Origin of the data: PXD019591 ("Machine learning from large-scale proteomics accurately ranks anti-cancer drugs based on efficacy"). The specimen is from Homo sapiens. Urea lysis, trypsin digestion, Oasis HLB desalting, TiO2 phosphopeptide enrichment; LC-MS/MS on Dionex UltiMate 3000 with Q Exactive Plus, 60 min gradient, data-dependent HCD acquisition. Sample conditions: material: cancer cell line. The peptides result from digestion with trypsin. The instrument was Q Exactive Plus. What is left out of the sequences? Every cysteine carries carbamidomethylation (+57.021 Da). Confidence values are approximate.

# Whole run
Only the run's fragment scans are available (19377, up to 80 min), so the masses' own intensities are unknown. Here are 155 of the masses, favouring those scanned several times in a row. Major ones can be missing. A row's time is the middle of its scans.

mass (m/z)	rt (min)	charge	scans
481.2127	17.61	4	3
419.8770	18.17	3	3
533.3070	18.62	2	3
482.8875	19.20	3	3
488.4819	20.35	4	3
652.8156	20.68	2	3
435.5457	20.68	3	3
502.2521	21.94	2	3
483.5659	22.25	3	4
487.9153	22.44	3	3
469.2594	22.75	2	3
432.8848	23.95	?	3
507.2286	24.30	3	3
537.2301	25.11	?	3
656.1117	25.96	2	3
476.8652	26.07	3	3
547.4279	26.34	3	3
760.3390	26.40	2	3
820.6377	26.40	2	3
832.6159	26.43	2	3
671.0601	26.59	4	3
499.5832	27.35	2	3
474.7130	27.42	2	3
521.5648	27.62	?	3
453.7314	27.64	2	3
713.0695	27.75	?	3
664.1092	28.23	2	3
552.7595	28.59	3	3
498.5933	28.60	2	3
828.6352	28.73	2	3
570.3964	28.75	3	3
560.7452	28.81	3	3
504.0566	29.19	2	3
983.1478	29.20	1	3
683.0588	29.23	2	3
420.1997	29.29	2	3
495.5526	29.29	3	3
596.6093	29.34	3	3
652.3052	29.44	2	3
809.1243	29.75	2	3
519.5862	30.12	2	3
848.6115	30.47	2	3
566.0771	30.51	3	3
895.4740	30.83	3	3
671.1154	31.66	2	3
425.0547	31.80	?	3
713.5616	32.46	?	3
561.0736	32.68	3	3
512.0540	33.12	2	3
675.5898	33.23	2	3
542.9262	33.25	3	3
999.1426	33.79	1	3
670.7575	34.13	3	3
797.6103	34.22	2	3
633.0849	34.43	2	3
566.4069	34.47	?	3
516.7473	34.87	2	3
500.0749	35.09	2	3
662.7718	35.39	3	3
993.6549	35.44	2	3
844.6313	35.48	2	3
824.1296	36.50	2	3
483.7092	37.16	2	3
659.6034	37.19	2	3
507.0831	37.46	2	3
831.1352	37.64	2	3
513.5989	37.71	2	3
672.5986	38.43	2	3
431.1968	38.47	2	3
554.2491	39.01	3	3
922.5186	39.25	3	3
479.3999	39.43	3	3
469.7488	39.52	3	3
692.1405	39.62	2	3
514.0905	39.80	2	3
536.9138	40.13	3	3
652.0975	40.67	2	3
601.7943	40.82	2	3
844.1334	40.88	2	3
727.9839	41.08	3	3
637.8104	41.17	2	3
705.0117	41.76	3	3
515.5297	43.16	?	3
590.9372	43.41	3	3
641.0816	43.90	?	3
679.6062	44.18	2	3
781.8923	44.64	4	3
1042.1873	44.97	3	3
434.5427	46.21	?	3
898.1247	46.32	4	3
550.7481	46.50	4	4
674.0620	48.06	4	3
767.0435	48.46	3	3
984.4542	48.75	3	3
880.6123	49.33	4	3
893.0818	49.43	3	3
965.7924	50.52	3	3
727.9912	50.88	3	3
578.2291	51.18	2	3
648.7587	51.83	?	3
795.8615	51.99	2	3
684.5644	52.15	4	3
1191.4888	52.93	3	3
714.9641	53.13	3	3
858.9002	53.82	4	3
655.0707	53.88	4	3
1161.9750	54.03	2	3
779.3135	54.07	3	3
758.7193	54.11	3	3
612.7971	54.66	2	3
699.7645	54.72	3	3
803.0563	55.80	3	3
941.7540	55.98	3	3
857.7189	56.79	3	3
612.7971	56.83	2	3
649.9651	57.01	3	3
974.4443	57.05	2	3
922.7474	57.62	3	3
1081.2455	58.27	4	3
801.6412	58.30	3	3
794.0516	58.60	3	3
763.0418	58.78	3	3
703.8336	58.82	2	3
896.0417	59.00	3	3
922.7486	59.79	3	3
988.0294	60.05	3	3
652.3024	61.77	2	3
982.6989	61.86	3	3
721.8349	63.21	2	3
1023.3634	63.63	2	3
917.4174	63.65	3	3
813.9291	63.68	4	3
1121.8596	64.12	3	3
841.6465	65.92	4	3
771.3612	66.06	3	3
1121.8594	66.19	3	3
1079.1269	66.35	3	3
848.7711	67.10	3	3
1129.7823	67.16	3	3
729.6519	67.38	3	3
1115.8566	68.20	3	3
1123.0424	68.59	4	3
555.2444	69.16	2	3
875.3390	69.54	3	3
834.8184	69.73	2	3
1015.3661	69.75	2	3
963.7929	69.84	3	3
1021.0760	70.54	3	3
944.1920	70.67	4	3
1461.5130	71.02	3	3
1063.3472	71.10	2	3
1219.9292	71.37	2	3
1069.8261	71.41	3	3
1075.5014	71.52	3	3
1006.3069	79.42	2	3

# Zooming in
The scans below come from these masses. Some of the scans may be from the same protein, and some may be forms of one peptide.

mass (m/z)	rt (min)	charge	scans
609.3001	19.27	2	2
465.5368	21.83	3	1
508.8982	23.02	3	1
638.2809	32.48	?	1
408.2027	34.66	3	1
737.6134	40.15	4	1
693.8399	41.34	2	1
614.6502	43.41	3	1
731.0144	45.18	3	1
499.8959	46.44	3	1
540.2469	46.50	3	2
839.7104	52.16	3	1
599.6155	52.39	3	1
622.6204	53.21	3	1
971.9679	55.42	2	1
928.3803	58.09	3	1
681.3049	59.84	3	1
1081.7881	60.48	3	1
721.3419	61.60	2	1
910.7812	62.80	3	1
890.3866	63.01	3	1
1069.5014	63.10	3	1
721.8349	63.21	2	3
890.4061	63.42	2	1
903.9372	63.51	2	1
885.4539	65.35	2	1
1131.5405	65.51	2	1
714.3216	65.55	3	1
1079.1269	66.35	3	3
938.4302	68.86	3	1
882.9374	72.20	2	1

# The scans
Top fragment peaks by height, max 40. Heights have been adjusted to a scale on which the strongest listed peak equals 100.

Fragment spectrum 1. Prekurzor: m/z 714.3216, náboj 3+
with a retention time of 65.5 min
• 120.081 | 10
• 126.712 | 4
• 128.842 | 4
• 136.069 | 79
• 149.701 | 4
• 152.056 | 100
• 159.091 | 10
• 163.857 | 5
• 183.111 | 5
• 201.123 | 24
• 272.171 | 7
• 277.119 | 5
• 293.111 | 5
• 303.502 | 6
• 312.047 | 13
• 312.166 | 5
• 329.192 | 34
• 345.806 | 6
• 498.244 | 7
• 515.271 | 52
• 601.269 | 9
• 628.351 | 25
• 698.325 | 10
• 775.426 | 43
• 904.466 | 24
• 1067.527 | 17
First choice: EVPHSS[Phospho]PPYYEFLWGPR
Match probability: 65%
Runners-up: EVPHS[Phospho]SPPYYEFLWGPR - 20%; EVPHSSPPY[Phospho]YEFLWGPR - 5%
Interpreted peaks (best match): 120.081 (immonium F), 159.091 (immonium W), 201.123 (a2), 272.171 (y2), 277.119 (int EF), 293.111 (int YE), 312.166 (y3-NH3), 329.192 (y3), 498.244 (y4-NH3), 515.271 (y4), 628.351 (y5), 775.426 (y6), 904.466 (y7), 1067.527 (y8)

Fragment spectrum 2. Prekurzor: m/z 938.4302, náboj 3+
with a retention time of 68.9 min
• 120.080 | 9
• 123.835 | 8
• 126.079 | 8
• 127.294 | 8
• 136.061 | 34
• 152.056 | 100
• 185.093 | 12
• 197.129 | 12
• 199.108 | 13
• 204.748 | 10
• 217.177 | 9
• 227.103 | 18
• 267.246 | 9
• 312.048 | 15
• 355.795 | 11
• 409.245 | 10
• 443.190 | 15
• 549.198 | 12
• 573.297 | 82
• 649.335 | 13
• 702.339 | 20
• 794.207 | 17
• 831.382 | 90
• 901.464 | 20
First choice: PS[Phospho]PLGPPCLPVMDPETTLEEPETAR
Match probability: 40%
Runners-up: PSPLGPPCLPVMDPET[Phospho]TLEEPETAR - 10%; PSPLGPPCLPVMDPETT[Phospho]LEEPETAR - 5%
Interpreted peaks (best match): 573.297 (y5), 702.339 (y6), 831.382 (y7), 901.464 (b9-H3PO4)

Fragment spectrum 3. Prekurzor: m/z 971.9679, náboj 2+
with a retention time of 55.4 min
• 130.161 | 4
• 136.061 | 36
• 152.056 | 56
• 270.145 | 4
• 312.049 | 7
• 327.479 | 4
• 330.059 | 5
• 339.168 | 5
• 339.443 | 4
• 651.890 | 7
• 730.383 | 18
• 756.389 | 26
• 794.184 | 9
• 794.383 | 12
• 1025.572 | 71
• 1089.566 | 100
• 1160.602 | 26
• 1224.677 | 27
First choice: S[Phospho]LSSSLQAPVVSTVGM[Oxidation]QR
Match probability: 35%
Runners-up: SLS[Phospho]SSLQAPVVSTVGM[Oxidation]QR - 10%; SLSSS[Phospho]LQAPVVSTVGM[Oxidation]QR - 10%; SLSS[Phospho]SLQAPVVSTVGM[Oxidation]QR - 5%
Interpreted peaks (best match): 270.145 (b3-H3PO4), 730.383 (y7-CH4SO), 756.389 (b8-H3PO4), 794.383 (y7), 1025.572 (y10-CH4SO), 1089.566 (y10), 1160.602 (y11), 1224.677 (y12-CH4SO)

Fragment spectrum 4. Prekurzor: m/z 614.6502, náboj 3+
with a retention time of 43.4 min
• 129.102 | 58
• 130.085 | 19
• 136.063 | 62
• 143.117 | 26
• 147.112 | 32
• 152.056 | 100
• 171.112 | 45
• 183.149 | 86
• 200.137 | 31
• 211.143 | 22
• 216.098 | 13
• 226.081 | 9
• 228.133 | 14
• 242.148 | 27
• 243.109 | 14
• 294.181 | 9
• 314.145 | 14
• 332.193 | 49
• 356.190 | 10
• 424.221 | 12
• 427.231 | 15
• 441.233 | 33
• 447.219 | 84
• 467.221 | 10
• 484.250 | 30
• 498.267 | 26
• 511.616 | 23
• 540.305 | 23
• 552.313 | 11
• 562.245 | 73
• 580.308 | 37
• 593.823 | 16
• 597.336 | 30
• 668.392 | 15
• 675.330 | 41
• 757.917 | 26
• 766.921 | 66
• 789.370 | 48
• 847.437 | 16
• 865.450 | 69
First choice: VAAQNLIQNTNIDN[Deamidated]GQK
Match probability: 98%
Interpreted peaks: 129.102 (y1-H2O), 130.085 (y1-NH3), 143.117 (a2), 147.112 (y1), 171.112 (b2), 200.137 (int NL-CO), 216.098 (int NT), 228.133 (int NL), 242.148 (b3), 243.109 (int QN), 314.145 (int AQN), 332.193 (y3), 356.190 (int QNL), 427.231 (int AQNL), 447.219 (y4), 467.221 (b5-NH3), 484.250 (b5), 562.245 (y5), 580.308 (b6-NH3), 597.336 (b6), 675.330 (y6), 789.370 (y7)

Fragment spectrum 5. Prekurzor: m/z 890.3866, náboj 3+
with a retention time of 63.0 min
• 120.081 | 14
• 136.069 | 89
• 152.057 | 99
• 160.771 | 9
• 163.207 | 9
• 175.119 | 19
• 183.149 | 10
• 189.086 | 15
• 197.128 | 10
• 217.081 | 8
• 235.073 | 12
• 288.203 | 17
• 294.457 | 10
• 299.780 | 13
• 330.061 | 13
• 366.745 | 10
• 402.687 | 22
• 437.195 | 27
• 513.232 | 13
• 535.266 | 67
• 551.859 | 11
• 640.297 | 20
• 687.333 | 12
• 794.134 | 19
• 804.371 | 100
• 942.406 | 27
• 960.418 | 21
First choice: SESGGLGVSM[Oxidation]VEYVLSSS[Phospho]PGDSCLR
Match probability: 75%
Runners-up: SESGGLGVSM[Oxidation]VEYVLSS[Phospho]SPGDSCLR - 10%
Interpreted peaks (best match): 175.119 (y1), 189.086 (a2), 217.081 (b2), 235.073 (int SM[Oxidation]), 288.203 (y2), 402.687 (y7^2), 437.195 (y8-H3PO4^2), 513.232 (b6-H2O), 535.266 (y4), 687.333 (b8), 804.371 (y7), 960.418 (y9-H3PO4)

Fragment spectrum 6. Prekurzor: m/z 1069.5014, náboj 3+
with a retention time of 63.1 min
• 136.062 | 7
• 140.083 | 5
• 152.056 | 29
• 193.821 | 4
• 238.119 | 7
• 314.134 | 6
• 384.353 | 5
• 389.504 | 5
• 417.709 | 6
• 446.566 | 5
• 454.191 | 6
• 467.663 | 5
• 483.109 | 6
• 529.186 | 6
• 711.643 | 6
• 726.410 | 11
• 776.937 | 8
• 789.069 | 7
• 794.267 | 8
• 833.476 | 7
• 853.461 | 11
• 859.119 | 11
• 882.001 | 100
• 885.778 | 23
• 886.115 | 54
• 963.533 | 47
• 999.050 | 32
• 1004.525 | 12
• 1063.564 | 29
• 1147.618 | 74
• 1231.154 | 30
First choice: TPDS[Phospho]APPS[Phospho]PAEAYPITPASVSARPPVAFPR
Match probability: 55%
Runners-up: T[Phospho]PDSAPPS[Phospho]PAEAYPITPASVSARPPVAFPR - 35%
Interpreted peaks (best match): 314.134 (b3), 454.191 (b5-H3PO4), 726.410 (y14^2), 776.937 (y15^2), 833.476 (y16^2), 882.001 (y17^2), 963.533 (y18^2), 999.050 (y19^2), 1063.564 (y20^2), 1147.618 (y22^2)

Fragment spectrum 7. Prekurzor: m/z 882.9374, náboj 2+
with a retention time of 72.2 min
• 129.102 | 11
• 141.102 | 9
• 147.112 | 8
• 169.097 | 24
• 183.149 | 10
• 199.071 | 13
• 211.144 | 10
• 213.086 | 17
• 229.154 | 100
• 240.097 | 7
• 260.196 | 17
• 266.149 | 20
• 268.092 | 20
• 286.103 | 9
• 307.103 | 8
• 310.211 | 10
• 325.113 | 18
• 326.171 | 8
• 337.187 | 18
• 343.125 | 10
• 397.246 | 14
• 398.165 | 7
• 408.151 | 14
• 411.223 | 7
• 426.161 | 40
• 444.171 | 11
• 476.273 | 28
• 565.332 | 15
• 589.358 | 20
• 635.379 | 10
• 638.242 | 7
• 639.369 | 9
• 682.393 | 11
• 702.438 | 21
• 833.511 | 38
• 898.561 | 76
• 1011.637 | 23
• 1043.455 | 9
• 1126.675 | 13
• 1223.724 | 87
First choice: [Acetyl]-SSSGT[Phospho]PDLPVLLTDLK
Match probability: 35%
Runners-up: [Acetyl]-S[Phospho]SSGTPDLPVLLTDLK - 25%; [Acetyl]-SS[Phospho]SGTPDLPVLLTDLK - 25%; [Acetyl]-SSS[Phospho]GTPDLPVLLTDLK - 10%
Interpreted peaks (best match): 129.102 (y1-H2O), 147.112 (y1), 183.149 (int LP-CO), 199.071 (b2-H2O), 211.144 (int LP), 213.086 (int PD), 260.196 (y2), 286.103 (b3-H2O), 310.211 (int LPV), 326.171 (int PDL), 343.125 (b4-H2O), 444.171 (b5-H3PO4), 476.273 (y4), 589.358 (y5), 635.379 (int PDLPVL), 639.369 (int PVLLTD), 682.393 (y13-H3PO4^2), 702.438 (y6), 898.561 (y8), 1011.637 (y9), 1126.675 (y10), 1223.724 (y11)

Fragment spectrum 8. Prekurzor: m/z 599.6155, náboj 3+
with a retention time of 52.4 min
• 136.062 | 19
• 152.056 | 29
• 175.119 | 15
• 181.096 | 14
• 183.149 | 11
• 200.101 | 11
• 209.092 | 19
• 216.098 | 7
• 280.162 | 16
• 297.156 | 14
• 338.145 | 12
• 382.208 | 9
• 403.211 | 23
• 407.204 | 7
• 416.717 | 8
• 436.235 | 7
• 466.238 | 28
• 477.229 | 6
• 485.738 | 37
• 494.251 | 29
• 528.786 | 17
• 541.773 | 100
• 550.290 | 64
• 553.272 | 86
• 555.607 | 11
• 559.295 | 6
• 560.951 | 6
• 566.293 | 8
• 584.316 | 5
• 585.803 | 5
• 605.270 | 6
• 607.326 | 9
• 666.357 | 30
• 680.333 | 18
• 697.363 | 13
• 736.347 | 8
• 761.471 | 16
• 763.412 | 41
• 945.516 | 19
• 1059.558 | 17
First choice: QPAQSQNLS[Phospho]PLSGFSR
Match probability: 99%
Interpreted peaks: 175.119 (y1), 209.092 (b2-NH3), 297.156 (b3), 382.208 (y7^2), 407.204 (b4-H2O), 416.717 (y8-H3PO4^2), 466.238 (y4), 553.272 (y5), 666.357 (y6), 763.412 (y7), 945.516 (y9-H3PO4), 1059.558 (y10-H3PO4)

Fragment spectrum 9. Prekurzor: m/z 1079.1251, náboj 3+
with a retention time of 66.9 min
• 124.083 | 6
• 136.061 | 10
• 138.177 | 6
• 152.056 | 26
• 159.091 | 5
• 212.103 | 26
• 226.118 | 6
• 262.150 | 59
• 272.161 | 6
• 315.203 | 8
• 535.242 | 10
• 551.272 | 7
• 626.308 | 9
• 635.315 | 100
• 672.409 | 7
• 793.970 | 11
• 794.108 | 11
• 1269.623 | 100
First choice: AS[Phospho]ALLFS[Phospho]SDEEDQWNIPASQTHLASDSR
Match probability: 25%
Runners-up: AS[Phospho]ALLFSS[Phospho]DEEDQWNIPASQTHLASDSR - 20%; ASALLFS[Phospho]S[Phospho]DEEDQWNIPASQTHLASDSR - 15%
Interpreted peaks (best match): 159.091 (immonium W), 212.103 (b3-H3PO4), 262.150 (y2), 272.161 (int LAS), 535.242 (y5), 551.272 (y10^2), 626.308 (y12-H2O^2), 635.315 (y12^2), 1269.623 (y12)

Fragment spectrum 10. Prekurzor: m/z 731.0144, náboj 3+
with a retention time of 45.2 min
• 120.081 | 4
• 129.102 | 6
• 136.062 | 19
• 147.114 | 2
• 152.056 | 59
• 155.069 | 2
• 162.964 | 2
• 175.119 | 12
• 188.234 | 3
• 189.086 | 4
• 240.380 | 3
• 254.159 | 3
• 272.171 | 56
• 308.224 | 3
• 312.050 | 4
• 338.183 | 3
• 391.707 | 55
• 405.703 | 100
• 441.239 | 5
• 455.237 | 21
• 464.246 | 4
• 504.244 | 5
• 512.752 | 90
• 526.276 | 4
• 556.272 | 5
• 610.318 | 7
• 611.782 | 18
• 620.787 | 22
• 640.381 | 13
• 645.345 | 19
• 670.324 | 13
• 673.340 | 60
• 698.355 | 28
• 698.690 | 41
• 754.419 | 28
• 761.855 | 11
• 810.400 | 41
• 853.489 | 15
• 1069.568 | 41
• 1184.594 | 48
First choice: RPGQSFHVN[Deamidated]S[Phospho]EVNSVLSPR
Match probability: 70%
Interpreted peaks: 120.081 (immonium F), 175.119 (y1), 254.159 (b2), 272.171 (y2), 405.703 (b7^2), 455.237 (b8^2), 512.752 (b9^2), 526.276 (b5), 611.782 (b11-H3PO4^2), 640.381 (y6-H2O), 645.345 (a6), 673.340 (b6), 698.355 (parent-H3PO4^3), 698.690 (parent-H3PO4^3 M+1), 754.419 (y7-H2O), 761.855 (b14-H3PO4^2), 810.400 (b7), 853.489 (y8-H2O), 1069.568 (y10-H3PO4), 1184.594 (y11-H3PO4)

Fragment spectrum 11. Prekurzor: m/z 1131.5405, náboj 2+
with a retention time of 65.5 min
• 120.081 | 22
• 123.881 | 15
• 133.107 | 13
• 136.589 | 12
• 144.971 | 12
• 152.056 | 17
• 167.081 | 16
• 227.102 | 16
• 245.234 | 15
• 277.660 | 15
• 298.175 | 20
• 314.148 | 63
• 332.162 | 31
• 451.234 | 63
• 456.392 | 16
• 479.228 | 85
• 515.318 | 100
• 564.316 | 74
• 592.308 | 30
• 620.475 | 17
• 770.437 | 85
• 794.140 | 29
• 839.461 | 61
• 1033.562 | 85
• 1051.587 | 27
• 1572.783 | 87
First choice: IPSFFPSPEEPPS[Phospho]PSAPSIAK
Match probability: 70%
Runners-up: IPSFFPS[Phospho]PEEPPSPSAPSIAK - 20%
Interpreted peaks (best match): 120.081 (immonium F), 227.102 (int PE), 298.175 (b3), 314.148 (int PSF-H2O), 332.162 (int PSF), 479.228 (int PSFF), 515.318 (y5), 564.316 (a5), 592.308 (b5), 770.437 (y8), 839.461 (y9-H3PO4), 1033.562 (y11-H3PO4), 1572.783 (y16-H3PO4)

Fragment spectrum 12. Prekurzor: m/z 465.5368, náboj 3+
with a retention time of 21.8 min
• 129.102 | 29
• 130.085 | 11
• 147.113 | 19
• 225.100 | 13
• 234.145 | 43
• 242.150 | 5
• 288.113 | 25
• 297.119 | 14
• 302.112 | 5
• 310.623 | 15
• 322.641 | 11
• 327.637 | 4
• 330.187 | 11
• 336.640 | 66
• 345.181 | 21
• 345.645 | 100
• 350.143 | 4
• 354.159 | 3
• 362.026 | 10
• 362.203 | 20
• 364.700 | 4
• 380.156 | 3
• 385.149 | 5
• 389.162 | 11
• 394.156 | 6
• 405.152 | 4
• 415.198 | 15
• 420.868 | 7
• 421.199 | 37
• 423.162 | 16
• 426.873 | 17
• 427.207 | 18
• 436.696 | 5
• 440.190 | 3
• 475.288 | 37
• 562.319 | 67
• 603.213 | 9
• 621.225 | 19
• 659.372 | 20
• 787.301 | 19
First choice: QSHSES[Phospho]PSLQSK
Match probability: 99%
Interpreted peaks: 129.102 (y1-H2O), 130.085 (y1-NH3), 147.113 (y1), 234.145 (y2), 330.187 (y6^2), 345.181 (y3-NH3), 362.203 (y3), 364.700 (y7-H3PO4^2), 423.162 (b4-NH3), 440.190 (b4), 475.288 (y4), 562.319 (y5), 659.372 (y6)

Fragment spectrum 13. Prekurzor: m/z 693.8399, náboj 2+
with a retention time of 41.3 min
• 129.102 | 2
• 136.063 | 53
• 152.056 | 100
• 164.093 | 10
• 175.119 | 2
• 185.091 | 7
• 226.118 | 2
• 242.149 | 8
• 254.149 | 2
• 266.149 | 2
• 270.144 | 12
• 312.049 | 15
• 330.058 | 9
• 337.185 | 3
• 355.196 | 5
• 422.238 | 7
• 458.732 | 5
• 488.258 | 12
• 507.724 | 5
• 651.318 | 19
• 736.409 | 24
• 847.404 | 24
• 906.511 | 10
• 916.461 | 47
First choice: not identified

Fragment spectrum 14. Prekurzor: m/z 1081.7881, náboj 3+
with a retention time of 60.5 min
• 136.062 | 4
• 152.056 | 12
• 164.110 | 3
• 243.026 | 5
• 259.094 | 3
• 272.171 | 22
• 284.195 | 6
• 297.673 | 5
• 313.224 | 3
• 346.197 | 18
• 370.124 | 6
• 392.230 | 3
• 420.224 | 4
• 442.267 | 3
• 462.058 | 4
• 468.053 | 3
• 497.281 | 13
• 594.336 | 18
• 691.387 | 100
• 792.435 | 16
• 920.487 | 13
First choice: IGLLGEYGGDS[Phospho]DYEEEEEEEQTPPPQPR
Match probability: 70%
Runners-up: IGLLGEY[Phospho]GGDSDYEEEEEEEQTPPPQPR - 10%; IGLLGEYGGDSDY[Phospho]EEEEEEEQTPPPQPR - 10%
Interpreted peaks (best match): 259.094 (int EE), 272.171 (y2), 284.195 (b3), 297.673 (y5^2), 346.197 (y6^2), 420.224 (int PPPQ), 497.281 (y4), 594.336 (y5), 691.387 (y6), 792.435 (y7), 920.487 (y8)

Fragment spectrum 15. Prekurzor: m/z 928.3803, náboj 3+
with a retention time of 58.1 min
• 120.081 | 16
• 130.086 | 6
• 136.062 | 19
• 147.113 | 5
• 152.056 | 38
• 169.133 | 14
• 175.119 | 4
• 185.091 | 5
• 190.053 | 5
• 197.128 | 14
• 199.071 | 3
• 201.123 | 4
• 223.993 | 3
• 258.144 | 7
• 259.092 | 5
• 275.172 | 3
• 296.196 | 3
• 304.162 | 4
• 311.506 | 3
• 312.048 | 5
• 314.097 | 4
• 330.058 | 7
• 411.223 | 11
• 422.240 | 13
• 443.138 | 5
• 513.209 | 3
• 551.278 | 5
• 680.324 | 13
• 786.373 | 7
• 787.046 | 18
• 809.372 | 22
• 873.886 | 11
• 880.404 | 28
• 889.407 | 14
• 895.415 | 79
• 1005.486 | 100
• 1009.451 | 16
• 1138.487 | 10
First choice: TTQSMQDFPVVDS[Phospho]EEEAEEEFQK
Match probability: 60%
Runners-up: TT[Phospho]QSMQDFPVVDSEEEAEEEFQK - 10%; T[Phospho]TQSMQDFPVVDSEEEAEEEFQK - 10%; TTQS[Phospho]MQDFPVVDSEEEAEEEFQK - 5%
Interpreted peaks (best match): 120.081 (immonium F), 130.086 (y1-NH3), 147.113 (y1), 185.091 (b2-H2O), 258.144 (y2-NH3), 275.172 (y2), 296.196 (int PVV), 411.223 (int PVVD), 422.240 (y3), 551.278 (y4), 680.324 (y5), 809.372 (y6), 873.886 (y15-H3PO4^2), 880.404 (y7), 1009.451 (y8), 1138.487 (y9)

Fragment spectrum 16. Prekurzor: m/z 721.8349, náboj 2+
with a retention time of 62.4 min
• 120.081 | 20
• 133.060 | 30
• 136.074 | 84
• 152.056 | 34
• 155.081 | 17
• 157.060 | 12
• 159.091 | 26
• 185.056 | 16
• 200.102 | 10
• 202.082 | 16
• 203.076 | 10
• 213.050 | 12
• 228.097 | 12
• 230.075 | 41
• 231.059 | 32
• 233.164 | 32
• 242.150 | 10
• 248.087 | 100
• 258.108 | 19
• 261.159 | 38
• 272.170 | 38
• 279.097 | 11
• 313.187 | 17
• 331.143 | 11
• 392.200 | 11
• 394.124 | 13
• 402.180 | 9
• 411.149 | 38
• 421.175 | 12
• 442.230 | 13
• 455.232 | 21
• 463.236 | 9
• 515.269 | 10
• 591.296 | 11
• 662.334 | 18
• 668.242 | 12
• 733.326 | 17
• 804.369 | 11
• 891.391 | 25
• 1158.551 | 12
First choice: LFMAQALQEYN[Deamidated]N
Match probability: 95%
Interpreted peaks: 120.081 (immonium F), 133.060 (y1), 136.074 (immonium Y), 200.102 (int AQ), 230.075 (y2-H2O), 231.059 (y2-NH3), 233.164 (a2), 242.150 (int LQ), 248.087 (y2), 258.108 (int QE), 261.159 (b2), 279.097 (int YN[Deamidated]), 313.187 (int QAL), 331.143 (int MAQ), 392.200 (b3), 394.124 (y3-NH3), 402.180 (int MAQA), 411.149 (y3), 442.230 (int ALQE), 463.236 (b4), 591.296 (b5), 662.334 (b6)

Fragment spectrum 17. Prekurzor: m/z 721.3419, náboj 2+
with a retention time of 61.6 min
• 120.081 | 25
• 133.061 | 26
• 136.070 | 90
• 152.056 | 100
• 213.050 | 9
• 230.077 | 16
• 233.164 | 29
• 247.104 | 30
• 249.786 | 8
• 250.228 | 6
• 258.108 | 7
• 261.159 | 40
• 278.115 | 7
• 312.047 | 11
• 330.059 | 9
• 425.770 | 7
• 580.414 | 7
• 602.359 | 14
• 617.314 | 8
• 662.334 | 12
Relative to scan 16, this peptide measures about 0.99 Da lighter. Recurring here: that scan's b2, b6 and y1. Moved by the same mass: that scan's y2 to 247.104.
First choice: LFMAQALQEYNN
Match probability: 90%
Interpreted peaks: 120.081 (immonium F), 133.061 (y1), 230.077 (y2-NH3), 233.164 (a2), 247.104 (y2), 261.159 (b2), 662.334 (b6)

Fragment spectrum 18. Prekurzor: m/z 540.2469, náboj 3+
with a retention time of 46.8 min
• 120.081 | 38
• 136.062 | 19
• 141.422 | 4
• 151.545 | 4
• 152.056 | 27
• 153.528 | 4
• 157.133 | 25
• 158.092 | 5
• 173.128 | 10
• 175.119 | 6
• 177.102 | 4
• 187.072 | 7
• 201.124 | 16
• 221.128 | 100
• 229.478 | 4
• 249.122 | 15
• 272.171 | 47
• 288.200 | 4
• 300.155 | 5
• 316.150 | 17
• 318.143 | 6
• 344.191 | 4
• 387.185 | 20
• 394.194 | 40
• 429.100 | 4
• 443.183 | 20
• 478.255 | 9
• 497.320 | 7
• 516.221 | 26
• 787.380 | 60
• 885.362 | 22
First choice: TFSLDAVPPDHS[Phospho]PR
Match probability: 90%
Interpreted peaks: 120.081 (immonium F), 158.092 (y1-NH3), 173.128 (int SL-CO), 175.119 (y1), 187.072 (int DA), 201.124 (int SL), 221.128 (a2), 249.122 (b2), 272.171 (y2), 300.155 (int LDA), 316.150 (int SLD), 318.143 (b3-H2O), 387.185 (int SLDA), 394.194 (y7-H3PO4^2), 443.183 (y7^2), 478.255 (y4-H3PO4), 787.380 (y7-H3PO4), 885.362 (y7)

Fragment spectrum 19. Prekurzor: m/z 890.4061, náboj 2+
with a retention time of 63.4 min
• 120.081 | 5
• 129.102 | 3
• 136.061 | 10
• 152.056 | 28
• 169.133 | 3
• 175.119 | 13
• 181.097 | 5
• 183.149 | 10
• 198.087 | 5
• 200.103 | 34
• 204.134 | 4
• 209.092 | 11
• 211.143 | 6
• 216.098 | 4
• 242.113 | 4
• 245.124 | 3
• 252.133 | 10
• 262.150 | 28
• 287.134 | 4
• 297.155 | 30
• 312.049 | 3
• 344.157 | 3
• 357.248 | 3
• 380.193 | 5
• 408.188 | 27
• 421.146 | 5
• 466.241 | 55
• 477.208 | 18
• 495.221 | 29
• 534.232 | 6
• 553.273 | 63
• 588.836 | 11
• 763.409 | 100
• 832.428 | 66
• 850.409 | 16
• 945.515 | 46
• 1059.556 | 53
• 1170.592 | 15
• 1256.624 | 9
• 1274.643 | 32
Compared with scan 8, the neutral mass is about 17.03 Da lighter. The peaks in common include scan 8's y1, y4, y5 and y7.
First choice: [Gln->pyro-Glu]-QPAQSQNLS[Phospho]PLSGFSR
Match probability: 99%
Interpreted peaks: 120.081 (immonium F), 175.119 (y1), 181.097 (a2), 183.149 (int PL-CO), 198.087 (int QS-H2O), 200.103 (int AQ), 209.092 (b2), 211.143 (int PL), 216.098 (int QS), 245.124 (y2-NH3), 252.133 (a3), 262.150 (y2), 287.134 (int AQS), 297.155 (int PAQ), 344.157 (int QSQ), 380.193 (a4), 408.188 (b4), 466.241 (y4), 477.208 (b5-H2O), 495.221 (b5), 553.273 (y5), 763.409 (y7), 832.428 (y8-H3PO4), 850.409 (b8), 945.515 (y9-H3PO4), 1059.556 (y10-H3PO4), 1274.643 (y12-H3PO4)

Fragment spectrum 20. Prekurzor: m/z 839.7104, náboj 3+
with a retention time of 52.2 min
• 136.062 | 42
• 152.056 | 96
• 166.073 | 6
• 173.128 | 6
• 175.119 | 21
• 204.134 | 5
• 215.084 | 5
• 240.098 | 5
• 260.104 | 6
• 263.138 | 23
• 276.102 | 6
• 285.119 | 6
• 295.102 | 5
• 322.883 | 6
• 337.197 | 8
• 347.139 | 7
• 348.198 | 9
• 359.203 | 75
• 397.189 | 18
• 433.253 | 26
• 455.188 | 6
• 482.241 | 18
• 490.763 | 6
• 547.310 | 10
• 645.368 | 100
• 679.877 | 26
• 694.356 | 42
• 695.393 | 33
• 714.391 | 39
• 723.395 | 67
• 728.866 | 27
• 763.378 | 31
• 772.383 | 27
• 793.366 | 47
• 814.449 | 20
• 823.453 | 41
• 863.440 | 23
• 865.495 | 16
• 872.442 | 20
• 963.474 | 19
First choice: AGMSSNQSISS[Phospho]PVLDAVPRT[Phospho]PSR
Match probability: 95%
Interpreted peaks: 175.119 (y1), 260.104 (b3), 276.102 (int GMS), 347.139 (b4), 348.198 (y6-H3PO4^2), 359.203 (y3), 397.189 (y6^2), 433.253 (y8-H3PO4^2), 482.241 (y8^2), 490.763 (y9-H3PO4^2), 547.310 (y10-H3PO4^2), 645.368 (y12-H3PO4^2), 694.356 (y12^2), 695.393 (y6-H3PO4), 728.866 (y13-H3PO4^2), 772.383 (y14-H3PO4^2), 793.366 (y6), 865.495 (y8-H3PO4), 872.442 (y16-H3PO4^2), 963.474 (y8)

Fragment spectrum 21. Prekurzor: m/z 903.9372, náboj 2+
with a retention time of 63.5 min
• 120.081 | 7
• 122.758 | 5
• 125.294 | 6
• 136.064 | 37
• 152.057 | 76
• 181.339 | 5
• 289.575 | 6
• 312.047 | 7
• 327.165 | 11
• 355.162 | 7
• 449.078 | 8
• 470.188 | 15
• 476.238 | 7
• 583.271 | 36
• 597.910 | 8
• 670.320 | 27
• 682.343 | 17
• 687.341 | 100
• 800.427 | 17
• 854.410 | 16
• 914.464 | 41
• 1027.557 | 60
First choice: DGS[Phospho]IDLVINLPNNNTK
Match probability: 99%
Interpreted peaks: 355.162 (b4-H3PO4), 470.188 (b5-H3PO4), 476.238 (y4), 583.271 (b6-H3PO4), 670.320 (y6-NH3), 682.343 (b7-H3PO4), 687.341 (y6), 800.427 (y7), 914.464 (y8), 1027.557 (y9)

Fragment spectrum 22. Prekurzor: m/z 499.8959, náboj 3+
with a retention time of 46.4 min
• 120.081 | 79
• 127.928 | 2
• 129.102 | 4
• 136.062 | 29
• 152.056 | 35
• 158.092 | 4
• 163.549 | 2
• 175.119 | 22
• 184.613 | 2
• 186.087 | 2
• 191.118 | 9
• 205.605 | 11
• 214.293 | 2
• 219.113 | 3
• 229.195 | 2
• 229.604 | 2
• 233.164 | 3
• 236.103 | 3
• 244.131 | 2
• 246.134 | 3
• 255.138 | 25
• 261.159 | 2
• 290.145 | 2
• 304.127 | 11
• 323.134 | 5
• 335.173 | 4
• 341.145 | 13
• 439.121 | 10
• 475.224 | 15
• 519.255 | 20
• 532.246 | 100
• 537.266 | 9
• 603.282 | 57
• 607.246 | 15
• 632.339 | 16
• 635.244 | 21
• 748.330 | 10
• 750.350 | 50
First choice: PSSS[Phospho]PVIFAGGQDR
Match probability: 45%
Runners-up: PS[Phospho]SSPVIFAGGQDR - 35%; PSS[Phospho]SPVIFAGGQDR - 15%
Interpreted peaks (best match): 120.081 (immonium F), 158.092 (y1-NH3), 175.119 (y1), 186.087 (int GQ), 191.118 (int FA-CO), 219.113 (int FA), 229.604 (y4-NH3^2), 233.164 (int IF-CO), 244.131 (a3), 261.159 (int IF), 290.145 (y2), 341.145 (b4-H3PO4), 439.121 (b4), 475.224 (y4), 532.246 (y5), 537.266 (b6-H3PO4), 603.282 (y6), 607.246 (a6), 635.244 (b6), 748.330 (b7), 750.350 (y7)

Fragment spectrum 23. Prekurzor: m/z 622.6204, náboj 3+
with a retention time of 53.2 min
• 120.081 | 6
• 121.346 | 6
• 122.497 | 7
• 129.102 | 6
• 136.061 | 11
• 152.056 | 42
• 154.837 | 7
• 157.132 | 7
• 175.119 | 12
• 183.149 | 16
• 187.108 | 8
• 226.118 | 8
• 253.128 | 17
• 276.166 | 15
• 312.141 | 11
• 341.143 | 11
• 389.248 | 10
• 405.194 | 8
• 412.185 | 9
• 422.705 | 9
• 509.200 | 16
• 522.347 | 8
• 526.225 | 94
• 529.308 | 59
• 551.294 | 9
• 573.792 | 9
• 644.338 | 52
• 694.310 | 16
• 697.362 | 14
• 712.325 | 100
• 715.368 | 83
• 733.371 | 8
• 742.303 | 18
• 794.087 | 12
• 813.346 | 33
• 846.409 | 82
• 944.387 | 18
First choice: VSPQDANPLMAN[Deamidated]GT[Phospho]LTR
Match probability: 70%
Interpreted peaks: 175.119 (y1), 187.108 (b2), 226.118 (int PQ), 276.166 (y2), 341.143 (int PQD), 389.248 (y3), 526.225 (int PQDAN), 529.308 (y5-H3PO4), 644.338 (y6-H3PO4), 694.310 (b7-H2O), 712.325 (b7), 715.368 (y7-H3PO4), 742.303 (y6), 813.346 (y7), 846.409 (y8-H3PO4), 944.387 (y8)

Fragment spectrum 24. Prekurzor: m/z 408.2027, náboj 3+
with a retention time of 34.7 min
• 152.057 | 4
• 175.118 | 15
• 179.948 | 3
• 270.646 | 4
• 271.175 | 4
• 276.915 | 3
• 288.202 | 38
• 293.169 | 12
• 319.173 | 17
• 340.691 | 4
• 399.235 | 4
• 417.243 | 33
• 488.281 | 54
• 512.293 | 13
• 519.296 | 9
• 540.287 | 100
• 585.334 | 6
First choice: SGRLS[Phospho]GPAELR
Match probability: 75%
Runners-up: S[Phospho]GRLSGPAELR - 20%
Interpreted peaks (best match): 175.118 (y1), 270.646 (b6-H3PO4^2), 271.175 (y2-NH3), 288.202 (y2), 293.169 (y5^2), 319.173 (b7-H3PO4^2), 399.235 (y3-H2O), 417.243 (y3), 488.281 (y4), 519.296 (y10-H3PO4^2), 540.287 (b6-H3PO4), 585.334 (y5)

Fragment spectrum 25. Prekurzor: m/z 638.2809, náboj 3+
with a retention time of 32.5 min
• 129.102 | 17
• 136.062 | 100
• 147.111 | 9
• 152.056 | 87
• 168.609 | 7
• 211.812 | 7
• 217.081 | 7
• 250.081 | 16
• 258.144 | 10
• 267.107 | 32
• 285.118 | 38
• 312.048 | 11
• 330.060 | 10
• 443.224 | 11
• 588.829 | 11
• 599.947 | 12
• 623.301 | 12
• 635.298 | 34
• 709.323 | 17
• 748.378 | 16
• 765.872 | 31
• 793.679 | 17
First choice: SS[Phospho]QLGDTTTGHLSSGEQK
Match probability: 50%
Runners-up: S[Phospho]SQLGDTTTGHLSSGEQK - 40%
Interpreted peaks (best match): 129.102 (y1-H2O), 147.111 (y1), 258.144 (y2-NH3), 285.118 (b3-H3PO4), 443.224 (y8^2), 623.301 (y12^2), 635.298 (y6), 709.323 (y14^2), 748.378 (y7), 765.872 (y15^2)

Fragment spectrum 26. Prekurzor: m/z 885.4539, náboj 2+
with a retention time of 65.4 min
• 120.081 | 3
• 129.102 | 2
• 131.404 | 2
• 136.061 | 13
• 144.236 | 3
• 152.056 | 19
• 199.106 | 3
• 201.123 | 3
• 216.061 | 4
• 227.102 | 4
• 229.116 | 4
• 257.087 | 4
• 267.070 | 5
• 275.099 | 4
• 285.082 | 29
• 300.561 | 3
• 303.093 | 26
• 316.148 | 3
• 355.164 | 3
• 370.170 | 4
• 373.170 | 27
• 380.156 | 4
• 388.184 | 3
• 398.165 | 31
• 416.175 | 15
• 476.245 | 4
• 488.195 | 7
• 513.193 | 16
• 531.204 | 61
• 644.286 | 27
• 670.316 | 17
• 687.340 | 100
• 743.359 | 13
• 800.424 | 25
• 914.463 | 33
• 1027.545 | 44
Compared with scan 21, the neutral mass is about 36.97 Da lighter. Recurring here: that scan's y4, y6, y7, y8 and y9.
First choice: [Carbamyl]-DGSIDLVINLPNNNTK
Match probability: 90%
Interpreted peaks: 129.102 (y1-H2O), 201.123 (int SI), 216.061 (b2), 229.116 (int ID), 275.099 (a3), 285.082 (b3-H2O), 303.093 (b3), 316.148 (int SID), 373.170 (int GSID), 388.184 (a4), 398.165 (b4-H2O), 416.175 (b4), 476.245 (y4), 513.193 (b5-H2O), 531.204 (b5), 644.286 (b6), 670.316 (y6-NH3), 687.340 (y6), 743.359 (b7), 800.424 (y7), 914.463 (y8), 1027.545 (y9)

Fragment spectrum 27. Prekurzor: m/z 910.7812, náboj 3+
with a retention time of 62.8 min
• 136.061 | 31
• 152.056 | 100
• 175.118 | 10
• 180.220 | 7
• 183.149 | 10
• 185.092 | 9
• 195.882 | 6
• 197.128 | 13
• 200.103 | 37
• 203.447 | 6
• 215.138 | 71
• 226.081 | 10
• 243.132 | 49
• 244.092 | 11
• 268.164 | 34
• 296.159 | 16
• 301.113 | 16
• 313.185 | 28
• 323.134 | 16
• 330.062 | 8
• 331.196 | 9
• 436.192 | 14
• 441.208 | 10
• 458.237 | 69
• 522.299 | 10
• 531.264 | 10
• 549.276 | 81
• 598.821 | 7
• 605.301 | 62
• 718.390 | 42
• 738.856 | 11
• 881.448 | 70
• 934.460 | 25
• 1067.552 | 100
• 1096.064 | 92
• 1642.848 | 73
First choice: ELAQPSGGHLPQAS[Phospho]PISVYLFPGER
Match probability: 85%
Runners-up: ELAQPS[Phospho]GGHLPQASPISVYLFPGER - 5%
Interpreted peaks (best match): 175.118 (y1), 185.092 (int PS), 200.103 (int AQ), 215.138 (a2), 243.132 (b2), 296.159 (b3-H2O), 313.185 (int LAQ), 436.192 (int PSGGH), 441.208 (y4-NH3), 458.237 (y4), 549.276 (int PSGGHL), 605.301 (y5), 718.390 (y6), 881.448 (y7), 1067.552 (y9), 1096.064 (y21-H3PO4^2), 1642.848 (y15-H3PO4)

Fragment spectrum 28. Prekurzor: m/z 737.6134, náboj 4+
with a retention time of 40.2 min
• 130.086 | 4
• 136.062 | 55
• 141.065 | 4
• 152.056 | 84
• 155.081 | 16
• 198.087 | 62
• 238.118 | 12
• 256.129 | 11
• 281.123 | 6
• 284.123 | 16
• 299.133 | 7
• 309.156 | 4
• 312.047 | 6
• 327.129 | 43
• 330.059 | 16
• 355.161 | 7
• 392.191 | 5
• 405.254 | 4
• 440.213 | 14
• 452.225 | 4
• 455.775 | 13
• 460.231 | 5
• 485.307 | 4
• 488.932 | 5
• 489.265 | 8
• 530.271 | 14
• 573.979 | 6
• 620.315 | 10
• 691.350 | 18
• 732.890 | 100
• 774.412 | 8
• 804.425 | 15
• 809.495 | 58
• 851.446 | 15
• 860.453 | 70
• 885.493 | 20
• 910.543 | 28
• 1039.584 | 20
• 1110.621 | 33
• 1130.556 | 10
First choice: S[Phospho]AGELPAAHTAAAPGTPGEAAETPARPGLAK
Match probability: 90%
Interpreted peaks: 130.086 (y1-NH3), 141.065 (b2-H3PO4), 155.081 (int PG), 198.087 (b3-H3PO4), 238.118 (int PGT-H2O), 256.129 (int PGT), 284.123 (int PGE), 327.129 (b4-H3PO4), 355.161 (int PGEA), 405.254 (y8^2), 440.213 (b5-H3PO4), 455.775 (y9^2), 485.307 (y5), 488.932 (y15^3), 489.265 (y15^3 M+1), 732.890 (y15^2), 774.412 (y16-H2O^2), 809.495 (y8), 851.446 (y18-H2O^2), 860.453 (y18^2), 910.543 (y9), 1039.584 (y10), 1110.621 (y11), 1130.556 (b13-H3PO4)

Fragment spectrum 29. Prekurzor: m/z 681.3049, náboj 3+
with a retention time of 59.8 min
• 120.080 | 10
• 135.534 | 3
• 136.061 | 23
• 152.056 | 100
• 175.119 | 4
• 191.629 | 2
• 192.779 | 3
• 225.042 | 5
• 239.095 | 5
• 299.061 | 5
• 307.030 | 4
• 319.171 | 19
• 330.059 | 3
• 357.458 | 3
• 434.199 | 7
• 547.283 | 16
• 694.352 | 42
First choice: FTSQGS[Phospho]YGVAGNVFIDSGR
Match probability: 30%
Runners-up: FTS[Phospho]QGSYGVAGNVFIDSGR - 25%; FT[Phospho]SQGSYGVAGNVFIDSGR - 20%; FTSQGSY[Phospho]GVAGNVFIDSGR - 15%
Interpreted peaks (best match): 120.080 (immonium F), 175.119 (y1), 319.171 (y3), 434.199 (y4), 547.283 (y5), 694.352 (y6)

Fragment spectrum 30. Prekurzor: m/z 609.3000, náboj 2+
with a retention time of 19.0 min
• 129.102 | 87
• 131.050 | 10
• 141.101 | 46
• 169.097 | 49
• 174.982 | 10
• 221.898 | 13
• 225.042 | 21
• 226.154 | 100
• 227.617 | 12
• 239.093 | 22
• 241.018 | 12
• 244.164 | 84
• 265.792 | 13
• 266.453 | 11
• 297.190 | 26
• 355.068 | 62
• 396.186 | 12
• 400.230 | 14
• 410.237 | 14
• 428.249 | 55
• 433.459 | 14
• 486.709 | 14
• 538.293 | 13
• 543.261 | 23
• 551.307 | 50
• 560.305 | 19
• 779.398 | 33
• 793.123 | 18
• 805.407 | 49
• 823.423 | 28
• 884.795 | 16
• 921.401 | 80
First choice: no peptide assigned

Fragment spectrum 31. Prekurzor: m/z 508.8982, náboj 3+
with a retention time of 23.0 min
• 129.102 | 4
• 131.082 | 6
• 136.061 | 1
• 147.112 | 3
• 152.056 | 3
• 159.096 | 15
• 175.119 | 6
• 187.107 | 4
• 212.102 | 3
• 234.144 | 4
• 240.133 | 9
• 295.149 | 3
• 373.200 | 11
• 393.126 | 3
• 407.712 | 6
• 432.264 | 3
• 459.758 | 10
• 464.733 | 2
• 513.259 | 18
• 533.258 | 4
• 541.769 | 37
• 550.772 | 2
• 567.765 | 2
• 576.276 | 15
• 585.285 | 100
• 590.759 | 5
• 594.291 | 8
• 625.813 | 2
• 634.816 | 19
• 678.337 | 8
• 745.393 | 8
First choice: ASVSGPNS[Phospho]PSETRR
Match probability: 99%
Interpreted peaks: 131.082 (a2), 175.119 (y1), 187.107 (int SV), 212.102 (int PN), 240.133 (b3-H2O), 373.200 (y6^2), 407.712 (y7-H3PO4^2), 432.264 (y3), 464.733 (y8-H3PO4^2), 513.259 (y9-H3PO4^2), 541.769 (y10-H3PO4^2), 585.285 (y11-H3PO4^2), 590.759 (y10^2), 634.816 (y12-H3PO4^2), 678.337 (y13-H3PO4^2), 745.393 (y6)

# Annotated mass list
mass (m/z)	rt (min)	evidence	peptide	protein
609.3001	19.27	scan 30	unassigned	-
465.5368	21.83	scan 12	QSHSES[Phospho]PSLQSK	SRRM2
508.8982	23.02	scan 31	ASVSGPNS[Phospho]PSETRR	MID1
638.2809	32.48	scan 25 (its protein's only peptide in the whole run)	SS[Phospho]QLGDTTTGHLSSGEQK (site uncertain)	FGD6 (rests on one peptide)
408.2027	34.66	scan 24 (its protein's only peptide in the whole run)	SGRLS[Phospho]GPAELR (site uncertain)	MIA2 (rests on one peptide)
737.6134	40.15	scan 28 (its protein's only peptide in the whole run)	S[Phospho]AGELPAAHTAAAPGTPGEAAETPARPGLAK	SH2B3 (rests on one peptide)
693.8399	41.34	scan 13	unassigned	-
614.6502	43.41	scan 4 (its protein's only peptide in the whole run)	VAAQNLIQNTNIDN[Deamidated]GQK	MED29 (rests on one peptide)
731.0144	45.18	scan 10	RPGQSFHVN[Deamidated]S[Phospho]EVNSVLSPR (uncertain)	PUM1, if the peptide is right
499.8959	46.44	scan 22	PSSS[Phospho]PVIFAGGQDR (site uncertain)	PCBP2
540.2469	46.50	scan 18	TFSLDAVPPDHS[Phospho]PR	RTKN
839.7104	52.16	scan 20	AGMSSNQSISS[Phospho]PVLDAVPRT[Phospho]PSR	SRRM2
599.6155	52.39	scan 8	QPAQSQNLS[Phospho]PLSGFSR	CGN
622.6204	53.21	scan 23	VSPQDANPLMAN[Deamidated]GT[Phospho]LTR (uncertain)	CTNND1, if the peptide is right
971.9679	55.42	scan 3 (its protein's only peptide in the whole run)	S[Phospho]LSSSLQAPVVSTVGM[Oxidation]QR (only a guess)	KRT20 (or a close relative), if the peptide is right (rests on one peptide)
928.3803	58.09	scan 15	TTQSMQDFPVVDS[Phospho]EEEAEEEFQK (site uncertain)	TFIP11
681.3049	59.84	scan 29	FTSQGS[Phospho]YGVAGNVFIDSGR (site uncertain)	MID1
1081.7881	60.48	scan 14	IGLLGEYGGDS[Phospho]DYEEEEEEEQTPPPQPR (site uncertain)	RBM6
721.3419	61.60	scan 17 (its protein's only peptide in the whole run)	LFMAQALQEYNN	EIF3H (rests on one peptide)
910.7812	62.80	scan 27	ELAQPSGGHLPQAS[Phospho]PISVYLFPGER (site uncertain)	ATG2A (or a close relative)
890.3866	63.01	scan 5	SESGGLGVSM[Oxidation]VEYVLSSS[Phospho]PGDSCLR (site uncertain)	PUM1
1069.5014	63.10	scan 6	TPDS[Phospho]APPS[Phospho]PAEAYPITPASVSARPPVAFPR (site uncertain)	ARHGEF5
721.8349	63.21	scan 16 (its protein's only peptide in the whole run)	LFMAQALQEYN[Deamidated]N	EIF3H (rests on one peptide)
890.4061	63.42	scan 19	[Gln->pyro-Glu]-QPAQSQNLS[Phospho]PLSGFSR	CGN
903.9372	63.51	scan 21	DGS[Phospho]IDLVINLPNNNTK	CPS1
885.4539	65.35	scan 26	[Carbamyl]-DGSIDLVINLPNNNTK	CPS1
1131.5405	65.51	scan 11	IPSFFPSPEEPPS[Phospho]PSAPSIAK (site uncertain)	AKAP13
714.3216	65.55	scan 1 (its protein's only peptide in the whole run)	EVPHSS[Phospho]PPYYEFLWGPR (site uncertain)	MAGEC2 (rests on one peptide)
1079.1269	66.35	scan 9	AS[Phospho]ALLFS[Phospho]SDEEDQWNIPASQTHLASDSR (only a guess)	WASHC2A (or a close relative), if the peptide is right
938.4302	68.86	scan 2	PS[Phospho]PLGPPCLPVMDPETTLEEPETAR (only a guess)	ZNF446, if the peptide is right
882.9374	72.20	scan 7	[Acetyl]-SSSGT[Phospho]PDLPVLLTDLK (site uncertain)	ALDH1A1

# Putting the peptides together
- Scans 12 and 20: 2 peptides of Serine/arginine repetitive matrix protein 2 (SRRM2, Q9UQ35). These scans cover residues 1078-1089 and 1394-1416 of its 2752 residues.
- Scans 29 and 31: 2 peptides of E3 ubiquitin-protein ligase Midline-1 (MID1, O15344). These scans cover residues 89-102 and 522-540 of its 667 residues.